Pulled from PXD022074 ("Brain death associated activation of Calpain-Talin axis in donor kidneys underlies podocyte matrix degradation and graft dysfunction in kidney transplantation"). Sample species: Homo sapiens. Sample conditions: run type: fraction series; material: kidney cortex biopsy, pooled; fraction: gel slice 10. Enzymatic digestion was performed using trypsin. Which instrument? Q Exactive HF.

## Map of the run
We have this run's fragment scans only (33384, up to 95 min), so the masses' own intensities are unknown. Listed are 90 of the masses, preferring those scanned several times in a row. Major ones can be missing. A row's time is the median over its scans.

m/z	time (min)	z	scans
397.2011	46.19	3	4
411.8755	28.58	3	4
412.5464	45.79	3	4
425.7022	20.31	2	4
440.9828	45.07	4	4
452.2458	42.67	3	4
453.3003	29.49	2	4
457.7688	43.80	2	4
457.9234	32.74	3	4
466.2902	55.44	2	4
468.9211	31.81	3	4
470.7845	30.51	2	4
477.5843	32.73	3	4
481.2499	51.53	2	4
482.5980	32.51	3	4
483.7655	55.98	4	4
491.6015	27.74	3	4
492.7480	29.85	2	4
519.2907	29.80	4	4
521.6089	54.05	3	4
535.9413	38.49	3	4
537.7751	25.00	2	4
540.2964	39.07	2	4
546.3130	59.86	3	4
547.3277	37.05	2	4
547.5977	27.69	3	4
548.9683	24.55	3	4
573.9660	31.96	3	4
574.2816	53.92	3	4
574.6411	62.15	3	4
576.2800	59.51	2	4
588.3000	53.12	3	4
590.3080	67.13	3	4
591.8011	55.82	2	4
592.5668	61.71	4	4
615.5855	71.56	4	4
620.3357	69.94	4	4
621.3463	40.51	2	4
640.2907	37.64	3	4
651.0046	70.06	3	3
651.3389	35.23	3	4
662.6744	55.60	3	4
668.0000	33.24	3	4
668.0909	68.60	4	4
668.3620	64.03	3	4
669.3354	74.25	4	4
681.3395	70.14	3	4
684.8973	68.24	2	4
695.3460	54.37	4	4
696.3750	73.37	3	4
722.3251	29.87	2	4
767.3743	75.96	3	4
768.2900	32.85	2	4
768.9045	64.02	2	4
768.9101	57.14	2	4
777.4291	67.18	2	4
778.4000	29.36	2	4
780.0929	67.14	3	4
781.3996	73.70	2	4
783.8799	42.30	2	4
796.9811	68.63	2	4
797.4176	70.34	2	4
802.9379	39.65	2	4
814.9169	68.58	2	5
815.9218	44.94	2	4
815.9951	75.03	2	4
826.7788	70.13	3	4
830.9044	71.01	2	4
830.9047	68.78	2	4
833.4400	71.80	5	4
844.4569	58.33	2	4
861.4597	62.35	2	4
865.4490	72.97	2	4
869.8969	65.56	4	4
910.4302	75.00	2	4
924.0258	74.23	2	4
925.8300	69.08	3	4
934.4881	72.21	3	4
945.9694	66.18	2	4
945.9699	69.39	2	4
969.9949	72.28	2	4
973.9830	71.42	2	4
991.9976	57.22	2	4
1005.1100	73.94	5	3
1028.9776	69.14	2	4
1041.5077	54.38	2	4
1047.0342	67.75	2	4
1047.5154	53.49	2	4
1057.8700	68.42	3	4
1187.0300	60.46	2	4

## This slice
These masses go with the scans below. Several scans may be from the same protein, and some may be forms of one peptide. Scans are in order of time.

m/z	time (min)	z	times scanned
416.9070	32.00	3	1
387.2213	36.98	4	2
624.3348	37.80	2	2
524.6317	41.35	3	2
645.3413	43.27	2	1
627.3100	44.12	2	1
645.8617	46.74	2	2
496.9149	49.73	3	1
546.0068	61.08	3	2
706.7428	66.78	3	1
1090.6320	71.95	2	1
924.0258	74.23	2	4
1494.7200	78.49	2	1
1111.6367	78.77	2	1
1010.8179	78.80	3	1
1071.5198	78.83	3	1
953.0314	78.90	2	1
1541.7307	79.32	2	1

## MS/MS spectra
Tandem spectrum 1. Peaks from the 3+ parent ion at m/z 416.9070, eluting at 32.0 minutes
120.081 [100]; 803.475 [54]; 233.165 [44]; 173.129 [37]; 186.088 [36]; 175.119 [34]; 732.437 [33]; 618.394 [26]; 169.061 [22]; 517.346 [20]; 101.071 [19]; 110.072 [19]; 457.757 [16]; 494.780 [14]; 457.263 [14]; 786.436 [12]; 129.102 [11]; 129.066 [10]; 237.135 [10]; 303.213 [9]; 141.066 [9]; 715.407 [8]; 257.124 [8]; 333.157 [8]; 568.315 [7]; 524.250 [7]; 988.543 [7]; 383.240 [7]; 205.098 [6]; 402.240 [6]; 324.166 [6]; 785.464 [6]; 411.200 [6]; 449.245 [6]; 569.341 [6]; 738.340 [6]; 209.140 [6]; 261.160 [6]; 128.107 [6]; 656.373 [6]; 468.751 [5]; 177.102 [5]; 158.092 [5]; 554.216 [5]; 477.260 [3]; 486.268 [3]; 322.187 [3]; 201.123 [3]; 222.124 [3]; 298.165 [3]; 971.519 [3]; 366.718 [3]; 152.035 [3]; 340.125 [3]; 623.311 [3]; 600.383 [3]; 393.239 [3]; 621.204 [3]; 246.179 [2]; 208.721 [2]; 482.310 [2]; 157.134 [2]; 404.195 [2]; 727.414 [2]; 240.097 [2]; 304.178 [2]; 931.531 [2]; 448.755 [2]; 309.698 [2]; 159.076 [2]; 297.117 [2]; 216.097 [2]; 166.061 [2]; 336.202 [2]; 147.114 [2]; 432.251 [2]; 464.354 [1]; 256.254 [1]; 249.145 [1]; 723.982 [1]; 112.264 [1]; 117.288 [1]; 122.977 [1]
Candidate: IFGQANTTLKR
Conf.: 99%
Other candidates: n/a
Identified fragments:
y1+: 175.12
y2+: 303.21
y4+: 517.35
y5+: 618.39
y5++: 309.70
y6+: 732.44
y6++: 366.72
y7+: 803.48
y7++: 402.24
y8+: 931.53
y9++: 494.78
y10++: 568.32
b2+: 261.16
y1-NH3+: 158.09
y5-H2O+: 600.38
y6-NH3+: 715.41
y7-H2O+: 785.46
y7-H2O++: 393.24
y8-H2O++: 457.26
y8-NH3++: 457.76
y9-NH3+: 971.52
y9-NH3++: 486.27
a2+: 233.17
internal-FG-CO: 177.10
internal-GQ: 186.09
internal-FG: 205.10
internal-NT: 216.10
internal-GQA: 257.12
internal-FGQ: 333.16
internal-FGQA: 404.20
Imm-Q: 101.07
Imm-F: 120.08
Further peaks fit a co-eluting peptide: TVAIHSDVDASSVHVK [z=4] - y1+ 147.11, b2+ 201.12, y2+ 246.18, y3+ 383.24, y4+ 482.31, y5+ 569.34, y6+ 656.37, y7+ 727.41

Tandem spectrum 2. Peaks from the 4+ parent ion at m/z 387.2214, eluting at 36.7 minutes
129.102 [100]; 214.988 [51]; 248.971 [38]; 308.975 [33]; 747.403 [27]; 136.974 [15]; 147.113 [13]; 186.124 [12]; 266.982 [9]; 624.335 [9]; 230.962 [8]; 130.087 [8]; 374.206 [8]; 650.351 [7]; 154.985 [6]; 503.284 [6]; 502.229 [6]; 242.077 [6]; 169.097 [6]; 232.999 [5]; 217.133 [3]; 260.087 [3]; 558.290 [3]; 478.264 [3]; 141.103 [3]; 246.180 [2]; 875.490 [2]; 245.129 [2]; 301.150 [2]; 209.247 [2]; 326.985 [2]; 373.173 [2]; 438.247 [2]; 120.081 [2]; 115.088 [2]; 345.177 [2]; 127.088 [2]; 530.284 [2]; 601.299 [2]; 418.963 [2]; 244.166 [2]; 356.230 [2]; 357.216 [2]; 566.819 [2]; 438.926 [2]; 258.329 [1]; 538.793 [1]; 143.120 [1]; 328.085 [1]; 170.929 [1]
Candidate: LGKDSGLKPFEQVK
Conf.: 99%
Other candidates: n/a
Identified fragments:
y1+: 147.11
y2+: 246.18
y4+: 503.28
y5+: 650.35
y6+: 747.40
y6++: 374.21
y7+: 875.49
y7++: 438.25
y10++: 566.82
y11++: 624.34
y13+++: 478.26
b6+: 558.29
y1-H2O+: 129.10
y1-NH3+: 130.09
y3-H2O+: 356.23
y3-NH3+: 357.22
b3-H2O++: 141.10
a2+: 143.12
internal-DSG-H2O: 242.08
internal-DSG: 260.09
internal-GKD: 301.15
internal-DSGL: 373.17
internal-PFEQ: 502.23
internal-PFEQV: 601.30
Imm-F: 120.08

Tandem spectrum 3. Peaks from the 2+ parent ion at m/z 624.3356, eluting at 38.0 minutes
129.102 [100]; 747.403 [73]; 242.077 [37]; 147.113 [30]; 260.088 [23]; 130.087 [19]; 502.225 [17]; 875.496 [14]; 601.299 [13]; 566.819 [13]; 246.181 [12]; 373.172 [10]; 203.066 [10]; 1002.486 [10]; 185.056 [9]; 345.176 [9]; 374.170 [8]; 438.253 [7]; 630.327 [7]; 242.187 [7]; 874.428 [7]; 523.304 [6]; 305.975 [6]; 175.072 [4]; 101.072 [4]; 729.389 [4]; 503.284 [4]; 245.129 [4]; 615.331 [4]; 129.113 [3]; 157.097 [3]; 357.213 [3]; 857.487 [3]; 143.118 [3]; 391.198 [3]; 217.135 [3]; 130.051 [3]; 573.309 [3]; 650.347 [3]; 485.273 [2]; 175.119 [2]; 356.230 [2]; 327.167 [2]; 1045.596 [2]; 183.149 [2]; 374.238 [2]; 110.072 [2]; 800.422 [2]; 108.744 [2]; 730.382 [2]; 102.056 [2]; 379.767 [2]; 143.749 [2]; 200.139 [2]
Compared with scan 2, the neutral mass is about 298.20 Da lighter. The peaks in common include scan 2's y1+, y2+, y4+, y5+, y6+, y7+, y7++ and y10++. Moved by the same mass: scan 2's b6+ to 260.09 (b3+ here).
Candidate: DSGLKPFEQVK
Conf.: 99%
Other candidates: n/a
Identified fragments:
y1+: 147.11
y2+: 246.18
y3+: 374.24
y4+: 503.28
y5+: 650.35
y6+: 747.40
y7+: 875.50
y7++: 438.25
y9+: 1045.60
y9++: 523.30
y10++: 566.82
b2+: 203.07
b3+: 260.09
b4+: 373.17
b8+: 874.43
b9+: 1002.49
y1-H2O+: 129.10
y1-NH3+: 130.09
y3-H2O+: 356.23
y3-NH3+: 357.21
y4-H2O+: 485.27
y6-H2O+: 729.39
y6-NH3+: 730.38
y7-H2O+: 857.49
b2-H2O+: 185.06
b3-H2O+: 242.08
a2+: 175.07
a4+: 345.18
precursor-H2O++: 615.33
internal-PF-CO: 217.14
internal-LK: 242.19
internal-PF: 245.13
internal-PFE: 374.17
internal-PFEQ: 502.23
internal-PFEQV: 601.30
Imm-Q: 101.07
Imm-E: 102.06

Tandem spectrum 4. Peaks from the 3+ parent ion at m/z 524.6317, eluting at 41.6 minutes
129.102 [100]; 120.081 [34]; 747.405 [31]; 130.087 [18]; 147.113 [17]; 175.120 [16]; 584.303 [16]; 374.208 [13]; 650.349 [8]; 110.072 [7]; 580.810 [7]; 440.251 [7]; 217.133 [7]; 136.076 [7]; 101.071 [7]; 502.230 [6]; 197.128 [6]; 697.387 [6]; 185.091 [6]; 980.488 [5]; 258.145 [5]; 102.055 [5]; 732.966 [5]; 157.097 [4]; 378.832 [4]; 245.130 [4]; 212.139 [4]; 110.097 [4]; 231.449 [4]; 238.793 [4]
Compared with scan 2, this peptide measures about 26.02 Da heavier. The peaks in common include scan 2's y1+, y5+, y6+ and y6++. Shifted by that mass: that scan's b6+ to 584.30.
Candidate: (+26)-LGKDSGLKPFEQVK
Conf.: 85%
Other candidates: another sequence or form (confidence 15%)
Identified fragments:
y1+: 147.11
y5+: 650.35
y6+: 747.41
y6++: 374.21
b2+: 197.13
b4+: 440.25
b6+: 584.30
b7+: 697.39
y1-H2O+: 129.10
y1-NH3+: 130.09
internal-PF-CO: 217.13
internal-PF: 245.13
internal-SGL: 258.15
internal-PFEQ: 502.23
Imm-Q: 101.07
Imm-E: 102.06
Imm-F: 120.08

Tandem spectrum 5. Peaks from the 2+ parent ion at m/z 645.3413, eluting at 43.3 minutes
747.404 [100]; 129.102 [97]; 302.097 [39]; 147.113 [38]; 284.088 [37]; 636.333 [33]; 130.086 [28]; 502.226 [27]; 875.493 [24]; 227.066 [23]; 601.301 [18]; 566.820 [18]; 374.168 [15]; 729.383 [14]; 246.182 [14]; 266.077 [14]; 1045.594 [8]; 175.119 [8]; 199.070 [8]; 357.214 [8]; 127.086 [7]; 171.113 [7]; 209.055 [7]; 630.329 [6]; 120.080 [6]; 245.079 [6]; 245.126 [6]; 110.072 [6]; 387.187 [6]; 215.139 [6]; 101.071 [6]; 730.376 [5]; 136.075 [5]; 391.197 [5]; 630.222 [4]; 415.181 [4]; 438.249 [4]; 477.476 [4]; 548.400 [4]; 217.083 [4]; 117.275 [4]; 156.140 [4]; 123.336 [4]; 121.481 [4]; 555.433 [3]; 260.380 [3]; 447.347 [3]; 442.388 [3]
Against scan 3, this peptide measures about 42.01 Da heavier. The peaks in common include that scan's y1+, y2+, y6+, y7+, y7++, y9+ and y10++. Shifted by that mass: that scan's b2+ to 245.08, b3+ to 302.10, b4+ to 415.18.
Candidate: (ac)-DSGLKPFEQVK
Conf.: 90%
Other candidates: n/a
Identified fragments:
y1+: 147.11
y2+: 246.18
y6+: 747.40
y7+: 875.49
y7++: 438.25
y9+: 1045.59
y10++: 566.82
b2+: 245.08
b3+: 302.10
b4+: 415.18
y1-H2O+: 129.10
y1-NH3+: 130.09
y3-NH3+: 357.21
y6-H2O+: 729.38
y6-NH3+: 730.38
b2-H2O+: 227.07
b3-H2O+: 284.09
a2+: 217.08
a4+: 387.19
precursor-H2O++: 636.33
internal-GL: 171.11
internal-PF: 245.13
internal-PFE: 374.17
internal-PFEQ: 502.23
internal-PFEQV: 601.30
Imm-Q: 101.07
Imm-F: 120.08

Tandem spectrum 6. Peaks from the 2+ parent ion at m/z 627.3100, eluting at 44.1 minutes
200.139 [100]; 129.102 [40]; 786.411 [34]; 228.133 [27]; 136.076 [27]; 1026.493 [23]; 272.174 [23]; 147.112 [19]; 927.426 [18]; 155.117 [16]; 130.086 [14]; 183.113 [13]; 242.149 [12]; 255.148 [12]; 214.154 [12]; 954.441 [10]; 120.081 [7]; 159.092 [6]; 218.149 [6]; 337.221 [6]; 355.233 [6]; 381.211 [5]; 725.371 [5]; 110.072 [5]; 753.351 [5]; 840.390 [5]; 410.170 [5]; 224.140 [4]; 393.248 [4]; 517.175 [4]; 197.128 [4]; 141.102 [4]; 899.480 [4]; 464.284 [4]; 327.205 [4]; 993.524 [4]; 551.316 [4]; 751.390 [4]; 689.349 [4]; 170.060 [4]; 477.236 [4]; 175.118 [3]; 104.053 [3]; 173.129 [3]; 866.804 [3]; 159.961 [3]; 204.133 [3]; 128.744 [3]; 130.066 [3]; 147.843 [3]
Candidate: NIVSDC(pam)SAFVK
Conf.: 90%
Other candidates: n/a
Identified fragments:
y1+: 147.11
y3+: 393.25
y4+: 464.28
y5+: 551.32
y6+: 725.37
y7+: 840.39
y8+: 927.43
y9+: 1026.49
b2+: 228.13
b3+: 327.21
y1-H2O+: 129.10
y1-NH3+: 130.09
a2+: 200.14
Imm-F: 120.08

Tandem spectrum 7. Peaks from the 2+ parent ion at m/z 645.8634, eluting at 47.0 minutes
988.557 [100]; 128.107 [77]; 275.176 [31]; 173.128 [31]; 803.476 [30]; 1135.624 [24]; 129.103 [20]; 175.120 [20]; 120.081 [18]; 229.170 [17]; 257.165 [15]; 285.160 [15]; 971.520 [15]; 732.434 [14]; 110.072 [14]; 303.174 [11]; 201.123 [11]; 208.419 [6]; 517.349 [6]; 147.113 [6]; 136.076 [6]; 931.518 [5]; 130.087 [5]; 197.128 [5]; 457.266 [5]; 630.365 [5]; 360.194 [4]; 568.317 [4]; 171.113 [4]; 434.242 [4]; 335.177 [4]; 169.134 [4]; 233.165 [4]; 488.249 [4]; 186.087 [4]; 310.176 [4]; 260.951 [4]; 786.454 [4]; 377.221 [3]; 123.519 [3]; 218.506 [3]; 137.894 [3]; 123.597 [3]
Against scan 1, the neutral mass is about 42.01 Da heavier. Shared peaks include scan 1's y1+, y4+, y6+, y7+ and y10++. Moved by the same mass: that scan's b2+ to 303.17.
Candidate: (ac)-IFGQANTTLKR
Conf.: 80%
Other candidates: another sequence or form (confidence 20%)
Identified fragments:
y1+: 175.12
y4+: 517.35
y6+: 732.43
y7+: 803.48
y9+: 988.56
y10+: 1135.62
y10++: 568.32
b2+: 303.17
b3+: 360.19
b4+: 488.25
y7-NH3+: 786.45
y8-H2O++: 457.27
y9-NH3+: 971.52
b2-H2O+: 285.16
a1+: 128.11
a2+: 275.18
internal-GQ: 186.09
Imm-F: 120.08

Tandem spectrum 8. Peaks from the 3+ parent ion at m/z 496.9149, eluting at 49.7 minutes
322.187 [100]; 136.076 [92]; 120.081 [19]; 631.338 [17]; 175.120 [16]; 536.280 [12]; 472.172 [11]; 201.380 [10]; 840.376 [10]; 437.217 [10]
Candidate: YFRM(ox)PELVDFR
Conf.: 99%
Other candidates: n/a
Identified fragments:
y1+: 175.12
y2+: 322.19
y3+: 437.22
y4+: 536.28
b6+: 840.38
Imm-F: 120.08
Imm-Y: 136.08

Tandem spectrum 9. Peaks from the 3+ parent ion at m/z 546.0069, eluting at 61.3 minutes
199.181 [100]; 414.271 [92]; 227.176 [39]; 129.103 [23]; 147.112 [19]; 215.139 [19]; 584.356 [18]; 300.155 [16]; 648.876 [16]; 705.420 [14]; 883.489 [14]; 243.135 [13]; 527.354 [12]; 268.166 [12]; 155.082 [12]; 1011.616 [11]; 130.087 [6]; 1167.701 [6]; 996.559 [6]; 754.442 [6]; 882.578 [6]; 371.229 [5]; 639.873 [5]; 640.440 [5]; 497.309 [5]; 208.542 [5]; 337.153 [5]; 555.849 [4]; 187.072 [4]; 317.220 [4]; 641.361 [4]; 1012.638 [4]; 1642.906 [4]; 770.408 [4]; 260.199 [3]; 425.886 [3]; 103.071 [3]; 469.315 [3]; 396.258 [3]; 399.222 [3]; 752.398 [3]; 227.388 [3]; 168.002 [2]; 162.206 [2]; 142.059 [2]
Candidate: LLLEGVENKLIPGLK
Conf.: 99%
Other candidates: n/a
Identified fragments:
y1+: 147.11
y2+: 260.20
y3+: 317.22
y4+: 414.27
y5+: 527.35
y6+: 640.44
y8+: 882.58
y9+: 1011.62
y10++: 555.85
y11+: 1167.70
y11++: 584.36
y12++: 648.88
y13++: 705.42
b2+: 227.18
b7+: 754.44
b9+: 996.56
y1-H2O+: 129.10
y1-NH3+: 130.09
y4-H2O+: 396.26
y9-H2O++: 497.31
y12-H2O++: 639.87
a2+: 199.18
internal-PG: 155.08
internal-EG: 187.07
internal-LE-CO: 215.14
internal-LE: 243.14
internal-IPG: 268.17
internal-LEG: 300.16
internal-LEGV: 399.22
internal-NKLI: 469.32

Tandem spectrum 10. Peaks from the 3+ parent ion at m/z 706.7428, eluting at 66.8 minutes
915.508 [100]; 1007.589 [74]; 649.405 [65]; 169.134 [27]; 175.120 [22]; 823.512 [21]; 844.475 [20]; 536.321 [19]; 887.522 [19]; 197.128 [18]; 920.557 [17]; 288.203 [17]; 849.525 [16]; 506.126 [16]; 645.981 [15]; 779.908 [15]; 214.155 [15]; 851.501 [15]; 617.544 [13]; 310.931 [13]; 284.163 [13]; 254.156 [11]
Candidate: VRLM(ox)VTGAAPVSATVLTFLR
Conf.: 90%
Other candidates: n/a
Identified fragments:
y1+: 175.12
y2+: 288.20
y4+: 536.32
y5+: 649.41
y7+: 849.53
y8+: 920.56
y9+: 1007.59
b8+: 844.48
b9+: 915.51
a9+: 887.52
internal-PV-CO: 169.13
internal-PV: 197.13
internal-PVS: 284.16

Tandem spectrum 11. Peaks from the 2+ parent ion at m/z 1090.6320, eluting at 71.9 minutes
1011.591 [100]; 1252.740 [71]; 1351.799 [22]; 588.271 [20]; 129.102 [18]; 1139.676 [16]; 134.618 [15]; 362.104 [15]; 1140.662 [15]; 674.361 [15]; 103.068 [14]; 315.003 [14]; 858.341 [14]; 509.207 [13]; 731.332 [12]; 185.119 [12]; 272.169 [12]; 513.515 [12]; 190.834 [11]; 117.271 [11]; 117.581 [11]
Candidate: LLMDDLKVLQPTVFPVVPR
Conf.: 90%
Other candidates: n/a
Identified fragments:
y2+: 272.17
y9+: 1011.59
y10+: 1139.68
y11+: 1252.74
y12+: 1351.80
b5+: 588.27

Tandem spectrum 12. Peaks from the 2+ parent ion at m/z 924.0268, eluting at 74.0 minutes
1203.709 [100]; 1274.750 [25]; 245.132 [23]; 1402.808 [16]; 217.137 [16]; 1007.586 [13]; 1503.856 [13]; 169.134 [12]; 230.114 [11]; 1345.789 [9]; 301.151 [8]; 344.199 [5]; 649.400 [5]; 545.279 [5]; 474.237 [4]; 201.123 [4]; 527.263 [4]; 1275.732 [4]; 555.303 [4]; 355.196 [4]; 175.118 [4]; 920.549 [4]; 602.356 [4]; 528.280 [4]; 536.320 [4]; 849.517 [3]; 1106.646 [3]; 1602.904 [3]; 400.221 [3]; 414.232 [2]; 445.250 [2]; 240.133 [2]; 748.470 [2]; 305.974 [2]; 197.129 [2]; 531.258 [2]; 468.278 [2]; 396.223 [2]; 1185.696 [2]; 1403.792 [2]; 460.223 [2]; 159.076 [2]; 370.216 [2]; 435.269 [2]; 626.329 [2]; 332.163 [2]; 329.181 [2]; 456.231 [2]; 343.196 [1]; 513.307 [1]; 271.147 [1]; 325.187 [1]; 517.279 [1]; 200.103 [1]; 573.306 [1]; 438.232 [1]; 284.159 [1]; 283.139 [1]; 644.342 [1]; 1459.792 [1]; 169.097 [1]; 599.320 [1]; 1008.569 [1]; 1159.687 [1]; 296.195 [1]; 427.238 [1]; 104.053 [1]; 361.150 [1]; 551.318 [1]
Compared with scan 10, this peptide measures about 271.17 Da lighter. Recurring here: scan 10's y1+, y4+, y5+, y7+, y8+ and y9+. Shifted by that mass: that scan's b8+ to 573.31 (b6+ here), b9+ to 644.34 (b7+ here).
Candidate: LMVTGAAPVSATVLTFLR
Conf.: 99%
Other candidates: n/a
Identified fragments:
y1+: 175.12
y3+: 435.27
y4+: 536.32
y5+: 649.40
y6+: 748.47
y7+: 849.52
y8+: 920.55
y9+: 1007.59
y10+: 1106.65
y11+: 1203.71
y11++: 602.36
y12+: 1274.75
y13+: 1345.79
y14+: 1402.81
y15+: 1503.86
y16+: 1602.90
b2+: 245.13
b3+: 344.20
b4+: 445.25
b6+: 573.31
b7+: 644.34
y11-H2O+: 1185.70
b4-H2O+: 427.24
b6-H2O+: 555.30
b7-H2O+: 626.33
a2+: 217.14
internal-TG: 159.08
internal-AP: 169.10
internal-PV-CO: 169.13
internal-PV: 197.13
internal-GAA: 200.10
internal-VT: 201.12
internal-TGA: 230.11
internal-AAP: 240.13
internal-PVS: 284.16
internal-TGAA: 301.15
internal-VTGA: 329.18
internal-MVT: 332.16
internal-APVS: 355.20
Imm-M: 104.05

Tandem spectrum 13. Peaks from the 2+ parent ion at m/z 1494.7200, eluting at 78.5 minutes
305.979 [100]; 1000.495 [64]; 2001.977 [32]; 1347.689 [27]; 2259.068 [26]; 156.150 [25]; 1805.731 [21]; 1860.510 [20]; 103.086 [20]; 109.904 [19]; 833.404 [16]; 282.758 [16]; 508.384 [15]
Candidate: ATENTVNPC(cam)PDDTLISFLPLAHMFER
Conf.: 60%
Other candidates: another sequence or form (confidence 40%)
Identified fragments:
y8+: 1000.50
y11+: 1347.69
y17+: 2001.98
y19+: 2259.07

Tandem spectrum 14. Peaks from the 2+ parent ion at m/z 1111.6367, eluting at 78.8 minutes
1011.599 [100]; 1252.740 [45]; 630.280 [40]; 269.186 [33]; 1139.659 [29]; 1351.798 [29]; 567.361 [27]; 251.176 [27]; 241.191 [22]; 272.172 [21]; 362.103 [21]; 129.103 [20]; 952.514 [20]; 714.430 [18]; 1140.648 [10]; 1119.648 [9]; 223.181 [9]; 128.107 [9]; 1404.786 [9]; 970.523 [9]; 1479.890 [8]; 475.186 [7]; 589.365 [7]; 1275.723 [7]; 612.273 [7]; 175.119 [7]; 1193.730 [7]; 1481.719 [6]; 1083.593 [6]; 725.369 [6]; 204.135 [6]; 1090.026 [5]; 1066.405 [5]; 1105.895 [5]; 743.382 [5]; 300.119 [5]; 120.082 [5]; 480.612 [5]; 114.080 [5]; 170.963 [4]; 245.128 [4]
Relative to scan 11, this peptide measures about 42.01 Da heavier. Shared peaks include that scan's y2+, y9+, y10+, y11+ and y12+. Moved by the same mass: scan 11's b5+ to 630.28.
Candidate: (ac)-LLMDDLKVLQPTVFPVVPR
Conf.: 85%
Other candidates: another sequence or form (confidence 15%)
Identified fragments:
y1+: 175.12
y2+: 272.17
y5+: 567.36
y6+: 714.43
y9+: 1011.60
y10+: 1139.66
y11+: 1252.74
y12+: 1351.80
b2+: 269.19
b5+: 630.28
b8+: 970.52
b2-H2O+: 251.18
b5-H2O+: 612.27
b8-H2O+: 952.51
a1+: 128.11
a2+: 241.19
internal-FP: 245.13
internal-MDD: 362.10
internal-LMDD: 475.19
Imm-F: 120.08

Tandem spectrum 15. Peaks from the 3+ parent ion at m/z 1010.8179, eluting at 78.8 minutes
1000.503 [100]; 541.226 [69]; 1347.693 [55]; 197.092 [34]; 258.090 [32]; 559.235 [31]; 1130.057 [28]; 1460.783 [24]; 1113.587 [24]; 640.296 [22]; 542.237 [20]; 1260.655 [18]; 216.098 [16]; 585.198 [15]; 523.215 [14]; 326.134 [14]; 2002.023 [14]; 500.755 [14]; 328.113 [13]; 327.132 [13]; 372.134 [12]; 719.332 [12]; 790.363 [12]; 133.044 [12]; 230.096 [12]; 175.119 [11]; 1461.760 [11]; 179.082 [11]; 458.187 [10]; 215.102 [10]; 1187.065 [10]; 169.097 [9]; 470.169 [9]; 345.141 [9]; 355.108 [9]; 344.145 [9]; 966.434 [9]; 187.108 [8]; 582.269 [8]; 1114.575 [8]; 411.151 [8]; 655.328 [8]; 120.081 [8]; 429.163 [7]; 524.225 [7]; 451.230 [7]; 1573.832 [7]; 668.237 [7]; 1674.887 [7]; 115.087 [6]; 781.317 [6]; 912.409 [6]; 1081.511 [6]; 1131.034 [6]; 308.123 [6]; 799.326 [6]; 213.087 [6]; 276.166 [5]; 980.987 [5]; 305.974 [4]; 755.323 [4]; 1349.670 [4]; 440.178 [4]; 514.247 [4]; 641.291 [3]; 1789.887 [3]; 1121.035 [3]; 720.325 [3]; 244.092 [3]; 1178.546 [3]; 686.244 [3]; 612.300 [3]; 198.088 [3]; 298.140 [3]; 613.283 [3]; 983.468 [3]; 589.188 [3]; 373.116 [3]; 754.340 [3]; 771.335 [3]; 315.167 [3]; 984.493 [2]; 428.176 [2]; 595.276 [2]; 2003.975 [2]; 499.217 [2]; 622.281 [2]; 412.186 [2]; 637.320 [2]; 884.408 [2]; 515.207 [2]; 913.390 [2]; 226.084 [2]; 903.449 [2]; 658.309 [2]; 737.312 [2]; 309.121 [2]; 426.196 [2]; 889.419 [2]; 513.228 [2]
Candidate: (ac)-ATENTVNPC(cam)PDDTLISFLPLAHMFER
Conf.: 90%
Other candidates: n/a
Identified fragments:
y1+: 175.12
y3+: 451.23
y4+: 582.27
y5+: 719.33
y6+: 790.36
y7+: 903.45
y8+: 1000.50
y8++: 500.76
y9+: 1113.59
y10+: 1260.66
y11+: 1347.69
y12+: 1460.78
y14+: 1674.89
y17+: 2002.02
y18++: 1081.51
y19++: 1130.06
y20++: 1187.07
b2+: 215.10
b3+: 344.15
b4+: 458.19
b5+: 559.24
b6+: 658.31
y8-NH3+: 983.47
y19-H2O++: 1121.04
y20-NH3++: 1178.55
b2-H2O+: 197.09
b3-H2O+: 326.13
b4-H2O+: 440.18
b5-H2O+: 541.23
b6-H2O+: 640.30
b7-H2O+: 754.34
b7-NH3+: 755.32
a2+: 187.11
internal-NT-H2O: 198.09
internal-PD: 213.09
internal-NT: 216.10
internal-EN-H2O: 226.08
internal-PC(cam)-CO: 230.10
internal-EN: 244.09
internal-PC(cam): 258.09
internal-NTV: 315.17
internal-TEN-H2O: 327.13
internal-PDD: 328.11
internal-TEN: 345.14
internal-NPC(cam): 372.13
internal-C(cam)PD: 373.12
internal-PDDT: 429.16
internal-PC(cam)PD: 470.17
internal-PC(cam)PDD: 585.20
internal-PDDTLI: 655.33
internal-PC(cam)PDDT: 686.24
Imm-F: 120.08
Imm-C(cam): 133.04

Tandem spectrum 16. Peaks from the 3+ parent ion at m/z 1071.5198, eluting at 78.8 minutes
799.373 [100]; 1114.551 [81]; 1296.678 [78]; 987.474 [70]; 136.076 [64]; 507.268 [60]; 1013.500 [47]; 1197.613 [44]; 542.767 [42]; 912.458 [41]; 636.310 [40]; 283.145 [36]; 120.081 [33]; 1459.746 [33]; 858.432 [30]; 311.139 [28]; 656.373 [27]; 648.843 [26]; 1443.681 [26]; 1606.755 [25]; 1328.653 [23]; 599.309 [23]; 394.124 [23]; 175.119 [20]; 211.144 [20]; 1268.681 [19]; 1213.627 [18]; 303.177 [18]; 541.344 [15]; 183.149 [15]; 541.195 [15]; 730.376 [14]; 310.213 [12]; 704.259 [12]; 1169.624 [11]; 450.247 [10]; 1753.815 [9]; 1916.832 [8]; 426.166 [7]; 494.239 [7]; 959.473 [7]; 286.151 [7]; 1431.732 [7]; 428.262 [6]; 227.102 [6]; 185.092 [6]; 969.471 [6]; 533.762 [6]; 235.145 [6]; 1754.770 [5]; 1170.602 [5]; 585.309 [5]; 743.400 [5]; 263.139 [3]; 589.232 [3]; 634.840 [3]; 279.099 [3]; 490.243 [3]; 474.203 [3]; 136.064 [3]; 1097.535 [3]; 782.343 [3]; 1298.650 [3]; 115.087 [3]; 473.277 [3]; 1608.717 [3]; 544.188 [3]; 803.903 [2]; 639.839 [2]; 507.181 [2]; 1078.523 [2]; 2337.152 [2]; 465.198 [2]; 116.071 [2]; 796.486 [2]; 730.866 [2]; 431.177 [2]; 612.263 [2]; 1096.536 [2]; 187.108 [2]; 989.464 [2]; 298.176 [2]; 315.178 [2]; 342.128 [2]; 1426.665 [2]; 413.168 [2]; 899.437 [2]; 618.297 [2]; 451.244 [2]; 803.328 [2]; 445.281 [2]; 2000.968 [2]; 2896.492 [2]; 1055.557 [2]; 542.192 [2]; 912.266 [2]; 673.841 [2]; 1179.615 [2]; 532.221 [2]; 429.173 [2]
Candidate: RSALLDSDEPLVYFYDDVTTLYEGFQR
Conf.: 99%
Other candidates: n/a
Identified fragments:
y1+: 175.12
y2+: 303.18
y3+: 450.25
y4+: 507.27
y5+: 636.31
y6+: 799.37
y7+: 912.46
y8+: 1013.50
y9+: 1114.55
y10+: 1213.63
y11+: 1328.65
y12+: 1443.68
y13+: 1606.76
y14+: 1753.82
b3+: 315.18
b4+: 428.26
b5+: 541.34
b6+: 656.37
b7+: 743.40
b8+: 858.43
b9+: 987.47
b9++: 494.24
b10++: 542.77
b11+: 1197.61
b11++: 599.31
b12+: 1296.68
b12++: 648.84
b13+: 1459.75
b13++: 730.38
b14++: 803.90
y2-NH3+: 286.15
y4-NH3+: 490.24
y5-H2O+: 618.30
y6-NH3+: 782.34
y9-H2O+: 1096.54
y9-NH3+: 1097.54
b9-H2O+: 969.47
b10-H2O++: 533.76
b12-H2O++: 639.84
a11+: 1169.62
a12+: 1268.68
internal-PL-CO: 183.15
internal-PL: 211.14
internal-EP: 227.10
internal-VY-CO: 235.15
internal-VY: 263.14
internal-YD: 279.10
internal-YF-CO: 283.15
internal-PLV: 310.21
internal-YF: 311.14
internal-DEP: 342.13
internal-YDD: 394.12
internal-FYD: 426.17
internal-LDSD: 431.18
internal-PLVY: 473.28
internal-YFY: 474.20
internal-FYDD: 541.20
internal-YFYD: 589.23
Imm-F: 120.08
Imm-Y: 136.08

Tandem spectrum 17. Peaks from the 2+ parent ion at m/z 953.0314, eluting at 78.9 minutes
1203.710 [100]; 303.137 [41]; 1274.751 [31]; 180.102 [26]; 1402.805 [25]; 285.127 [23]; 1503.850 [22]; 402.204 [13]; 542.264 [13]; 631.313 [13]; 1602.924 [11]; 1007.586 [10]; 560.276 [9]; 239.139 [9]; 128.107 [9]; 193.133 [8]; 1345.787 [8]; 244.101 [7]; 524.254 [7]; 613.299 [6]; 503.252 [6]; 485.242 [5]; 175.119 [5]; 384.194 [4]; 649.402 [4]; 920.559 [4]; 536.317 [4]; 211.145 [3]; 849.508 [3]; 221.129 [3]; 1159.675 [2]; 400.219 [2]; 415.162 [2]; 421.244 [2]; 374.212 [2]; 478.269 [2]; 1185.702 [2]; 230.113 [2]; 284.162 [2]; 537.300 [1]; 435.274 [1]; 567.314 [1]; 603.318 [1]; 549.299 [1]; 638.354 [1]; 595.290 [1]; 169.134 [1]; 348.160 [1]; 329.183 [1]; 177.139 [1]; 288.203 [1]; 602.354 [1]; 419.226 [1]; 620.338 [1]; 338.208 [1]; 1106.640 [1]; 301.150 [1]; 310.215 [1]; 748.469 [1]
Against scan 12, this peptide measures about 58.01 Da heavier. The peaks in common include that scan's y10+, y11+, y11++, y12+, y13+, y14+, y15+ and y16+. Shifted by that mass: scan 12's b2+ to 303.14, b3+ to 402.20, b4+ to 503.25, b6+ to 631.31.
Candidate: (ac)-LM(ox)VTGAAPVSATVLTFLR
Conf.: 85%
Other candidates: another sequence or form (confidence 15%)
Identified fragments:
y1+: 175.12
y2+: 288.20
y3+: 435.27
y4+: 536.32
y5+: 649.40
y6+: 748.47
y7+: 849.51
y8+: 920.56
y9+: 1007.59
y10+: 1106.64
y11+: 1203.71
y11++: 602.35
y12+: 1274.75
y13+: 1345.79
y14+: 1402.81
y15+: 1503.85
y16+: 1602.92
b2+: 303.14
b3+: 402.20
b4+: 503.25
b5+: 560.28
b6+: 631.31
y11-H2O+: 1185.70
b2-CH4SO+: 239.14
b2-H2O+: 285.13
b3-CH4SO+: 338.21
b3-H2O+: 384.19
b4-H2O+: 485.24
b5-H2O+: 542.26
b6-CH4SO+: 567.31
b6-H2O+: 613.30
b7-CH4SO+: 638.35
a1+: 128.11
a3+: 374.21
a6+: 603.32
internal-TGA: 230.11
internal-PVS: 284.16
internal-TGAA: 301.15
internal-VTGA: 329.18
internal-M(ox)VT: 348.16

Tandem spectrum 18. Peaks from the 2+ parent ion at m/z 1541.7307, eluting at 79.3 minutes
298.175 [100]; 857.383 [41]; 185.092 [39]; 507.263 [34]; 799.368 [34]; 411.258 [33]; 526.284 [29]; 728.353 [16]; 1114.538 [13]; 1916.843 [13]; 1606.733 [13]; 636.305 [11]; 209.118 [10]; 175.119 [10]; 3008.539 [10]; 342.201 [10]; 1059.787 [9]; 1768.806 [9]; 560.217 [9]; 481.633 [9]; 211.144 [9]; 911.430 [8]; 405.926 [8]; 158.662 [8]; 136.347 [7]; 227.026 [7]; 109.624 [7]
Compared with scan 16, the neutral mass is about 130.09 Da lighter. Recurring here: that scan's y1+, y4+, y5+, y6+, y9+ and y13+. Moved by the same mass: that scan's b3+ to 185.09 (b2+ here), b4+ to 298.18 (b3+ here), b5+ to 411.26 (b4+ here), b6+ to 526.28 (b5+ here), b8+ to 728.35 (b7+ here).
Candidate: (+26)-SALLDSDEPLVYFYDDVTTLYEGFQR
Conf.: 90%
Other candidates: n/a
Identified fragments:
y1+: 175.12
y4+: 507.26
y5+: 636.31
y6+: 799.37
y9+: 1114.54
y13+: 1606.73
y15+: 1916.84
b2+: 185.09
b3+: 298.18
b4+: 411.26
b5+: 526.28
b7+: 728.35
b8+: 857.38
internal-PL: 211.14
internal-LLD: 342.20

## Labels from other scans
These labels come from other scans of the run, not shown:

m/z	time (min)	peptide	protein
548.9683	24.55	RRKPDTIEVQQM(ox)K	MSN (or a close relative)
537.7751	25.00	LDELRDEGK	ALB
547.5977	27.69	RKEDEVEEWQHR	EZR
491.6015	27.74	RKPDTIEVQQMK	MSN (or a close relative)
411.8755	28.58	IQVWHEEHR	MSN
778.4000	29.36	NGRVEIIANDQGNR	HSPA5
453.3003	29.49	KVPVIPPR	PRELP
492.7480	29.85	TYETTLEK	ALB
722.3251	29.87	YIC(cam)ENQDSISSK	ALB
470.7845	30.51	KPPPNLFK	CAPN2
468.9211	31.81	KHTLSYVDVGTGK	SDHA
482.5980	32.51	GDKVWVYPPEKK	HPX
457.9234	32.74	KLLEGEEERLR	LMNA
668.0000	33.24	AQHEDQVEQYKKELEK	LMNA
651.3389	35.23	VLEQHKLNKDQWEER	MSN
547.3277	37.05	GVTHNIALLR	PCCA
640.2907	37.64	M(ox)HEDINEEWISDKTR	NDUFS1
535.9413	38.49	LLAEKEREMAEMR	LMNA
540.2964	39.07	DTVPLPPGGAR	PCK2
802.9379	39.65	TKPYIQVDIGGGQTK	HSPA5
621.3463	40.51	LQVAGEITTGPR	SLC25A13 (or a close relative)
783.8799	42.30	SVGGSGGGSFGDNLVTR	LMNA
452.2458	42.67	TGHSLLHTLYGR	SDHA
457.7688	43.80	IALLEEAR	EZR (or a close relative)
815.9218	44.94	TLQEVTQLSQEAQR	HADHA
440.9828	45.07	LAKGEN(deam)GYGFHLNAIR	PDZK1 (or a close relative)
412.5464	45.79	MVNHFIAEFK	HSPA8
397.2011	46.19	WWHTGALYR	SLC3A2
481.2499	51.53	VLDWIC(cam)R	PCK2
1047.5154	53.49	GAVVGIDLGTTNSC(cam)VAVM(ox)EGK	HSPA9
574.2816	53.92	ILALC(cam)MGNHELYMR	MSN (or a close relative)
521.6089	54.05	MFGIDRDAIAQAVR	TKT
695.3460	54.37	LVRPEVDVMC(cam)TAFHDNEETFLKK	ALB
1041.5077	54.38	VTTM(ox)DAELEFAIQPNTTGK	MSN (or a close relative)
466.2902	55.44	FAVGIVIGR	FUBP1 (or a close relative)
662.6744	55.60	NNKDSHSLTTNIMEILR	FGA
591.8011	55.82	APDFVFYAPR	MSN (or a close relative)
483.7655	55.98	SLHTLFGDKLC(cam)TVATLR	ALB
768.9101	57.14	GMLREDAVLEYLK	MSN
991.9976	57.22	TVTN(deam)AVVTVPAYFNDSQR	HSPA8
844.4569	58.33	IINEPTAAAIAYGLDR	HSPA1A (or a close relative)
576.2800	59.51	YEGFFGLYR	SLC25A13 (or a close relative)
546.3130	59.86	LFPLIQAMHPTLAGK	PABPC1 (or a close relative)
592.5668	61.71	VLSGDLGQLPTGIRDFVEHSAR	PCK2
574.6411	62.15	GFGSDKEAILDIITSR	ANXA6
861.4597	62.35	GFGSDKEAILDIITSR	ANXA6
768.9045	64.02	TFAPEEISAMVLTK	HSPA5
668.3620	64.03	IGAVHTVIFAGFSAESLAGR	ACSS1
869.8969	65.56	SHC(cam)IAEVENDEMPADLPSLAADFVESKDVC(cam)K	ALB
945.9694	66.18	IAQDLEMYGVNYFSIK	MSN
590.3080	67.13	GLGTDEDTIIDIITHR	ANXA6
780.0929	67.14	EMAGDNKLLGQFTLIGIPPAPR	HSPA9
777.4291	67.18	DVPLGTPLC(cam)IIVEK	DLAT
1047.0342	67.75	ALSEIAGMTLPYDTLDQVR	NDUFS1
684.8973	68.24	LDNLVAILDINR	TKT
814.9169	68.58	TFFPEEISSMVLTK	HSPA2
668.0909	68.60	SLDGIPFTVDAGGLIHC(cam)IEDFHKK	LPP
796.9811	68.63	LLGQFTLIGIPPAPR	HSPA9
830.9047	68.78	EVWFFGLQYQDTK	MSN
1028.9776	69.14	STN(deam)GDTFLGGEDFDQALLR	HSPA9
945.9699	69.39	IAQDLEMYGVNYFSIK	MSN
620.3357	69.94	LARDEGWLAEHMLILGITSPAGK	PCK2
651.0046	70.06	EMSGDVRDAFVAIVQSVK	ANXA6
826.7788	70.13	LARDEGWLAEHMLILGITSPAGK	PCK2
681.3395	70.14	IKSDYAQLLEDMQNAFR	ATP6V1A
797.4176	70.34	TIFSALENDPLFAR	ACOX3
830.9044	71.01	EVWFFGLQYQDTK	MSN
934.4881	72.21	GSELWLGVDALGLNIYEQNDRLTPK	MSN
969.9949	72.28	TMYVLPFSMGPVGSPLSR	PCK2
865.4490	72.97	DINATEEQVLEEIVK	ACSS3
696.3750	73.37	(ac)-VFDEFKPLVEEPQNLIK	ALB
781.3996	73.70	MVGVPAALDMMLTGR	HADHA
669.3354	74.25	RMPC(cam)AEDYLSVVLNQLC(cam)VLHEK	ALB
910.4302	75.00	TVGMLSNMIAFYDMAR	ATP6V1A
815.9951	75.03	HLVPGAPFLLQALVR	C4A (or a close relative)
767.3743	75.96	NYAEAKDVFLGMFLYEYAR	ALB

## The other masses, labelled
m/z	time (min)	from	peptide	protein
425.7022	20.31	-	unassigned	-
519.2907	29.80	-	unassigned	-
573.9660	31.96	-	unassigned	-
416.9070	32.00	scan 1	IFGQANTTLKR	ACSL1
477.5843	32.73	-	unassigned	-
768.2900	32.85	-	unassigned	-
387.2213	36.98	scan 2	LGKDSGLKPFEQVK	ACSL1
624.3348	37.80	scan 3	DSGLKPFEQVK	ACSL1
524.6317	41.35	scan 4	(+26)-LGKDSGLKPFEQVK	ACSL1
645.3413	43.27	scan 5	(ac)-DSGLKPFEQVK	ACSL1
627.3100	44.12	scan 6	NIVSDC(pam)SAFVK	ACSL1
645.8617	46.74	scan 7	(ac)-IFGQANTTLKR (uncertain)	ACSL1, if the peptide is right
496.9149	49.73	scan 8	YFRM(ox)PELVDFR	ACSL1
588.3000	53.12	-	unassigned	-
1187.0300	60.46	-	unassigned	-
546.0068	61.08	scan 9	LLLEGVENKLIPGLK	ACSL1
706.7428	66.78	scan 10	VRLM(ox)VTGAAPVSATVLTFLR	ACSL1
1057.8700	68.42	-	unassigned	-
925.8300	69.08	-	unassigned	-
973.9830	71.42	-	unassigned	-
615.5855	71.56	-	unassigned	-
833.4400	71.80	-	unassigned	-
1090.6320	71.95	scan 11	LLMDDLKVLQPTVFPVVPR	ACSL1
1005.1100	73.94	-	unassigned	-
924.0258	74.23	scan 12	LMVTGAAPVSATVLTFLR	ACSL1
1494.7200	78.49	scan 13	ATENTVNPC(cam)PDDTLISFLPLAHMFER (uncertain)	ACSL1, if the peptide is right
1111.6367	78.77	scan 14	(ac)-LLMDDLKVLQPTVFPVVPR	ACSL1
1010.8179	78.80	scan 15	(ac)-ATENTVNPC(cam)PDDTLISFLPLAHMFER	ACSL1
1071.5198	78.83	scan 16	RSALLDSDEPLVYFYDDVTTLYEGFQR	ACSL1
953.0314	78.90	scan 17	(ac)-LM(ox)VTGAAPVSATVLTFLR	ACSL1
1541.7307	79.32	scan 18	(+26)-SALLDSDEPLVYFYDDVTTLYEGFQR	ACSL1

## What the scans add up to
- Scans 1, 2, 3, 4, 5, 6, 8, 9, 10, 11, 12, 14, 15, 16, 17 and 18: 12 peptides of Long-chain-fatty-acid--CoA ligase 1 (ACSL1, P33121). These scans cover residues 9-19, 72-98, 208-222, 292-328, 350-368, 377-387, 428-447 and 641-654 of its 698 residues. Scans 7 and 13 may belong here too.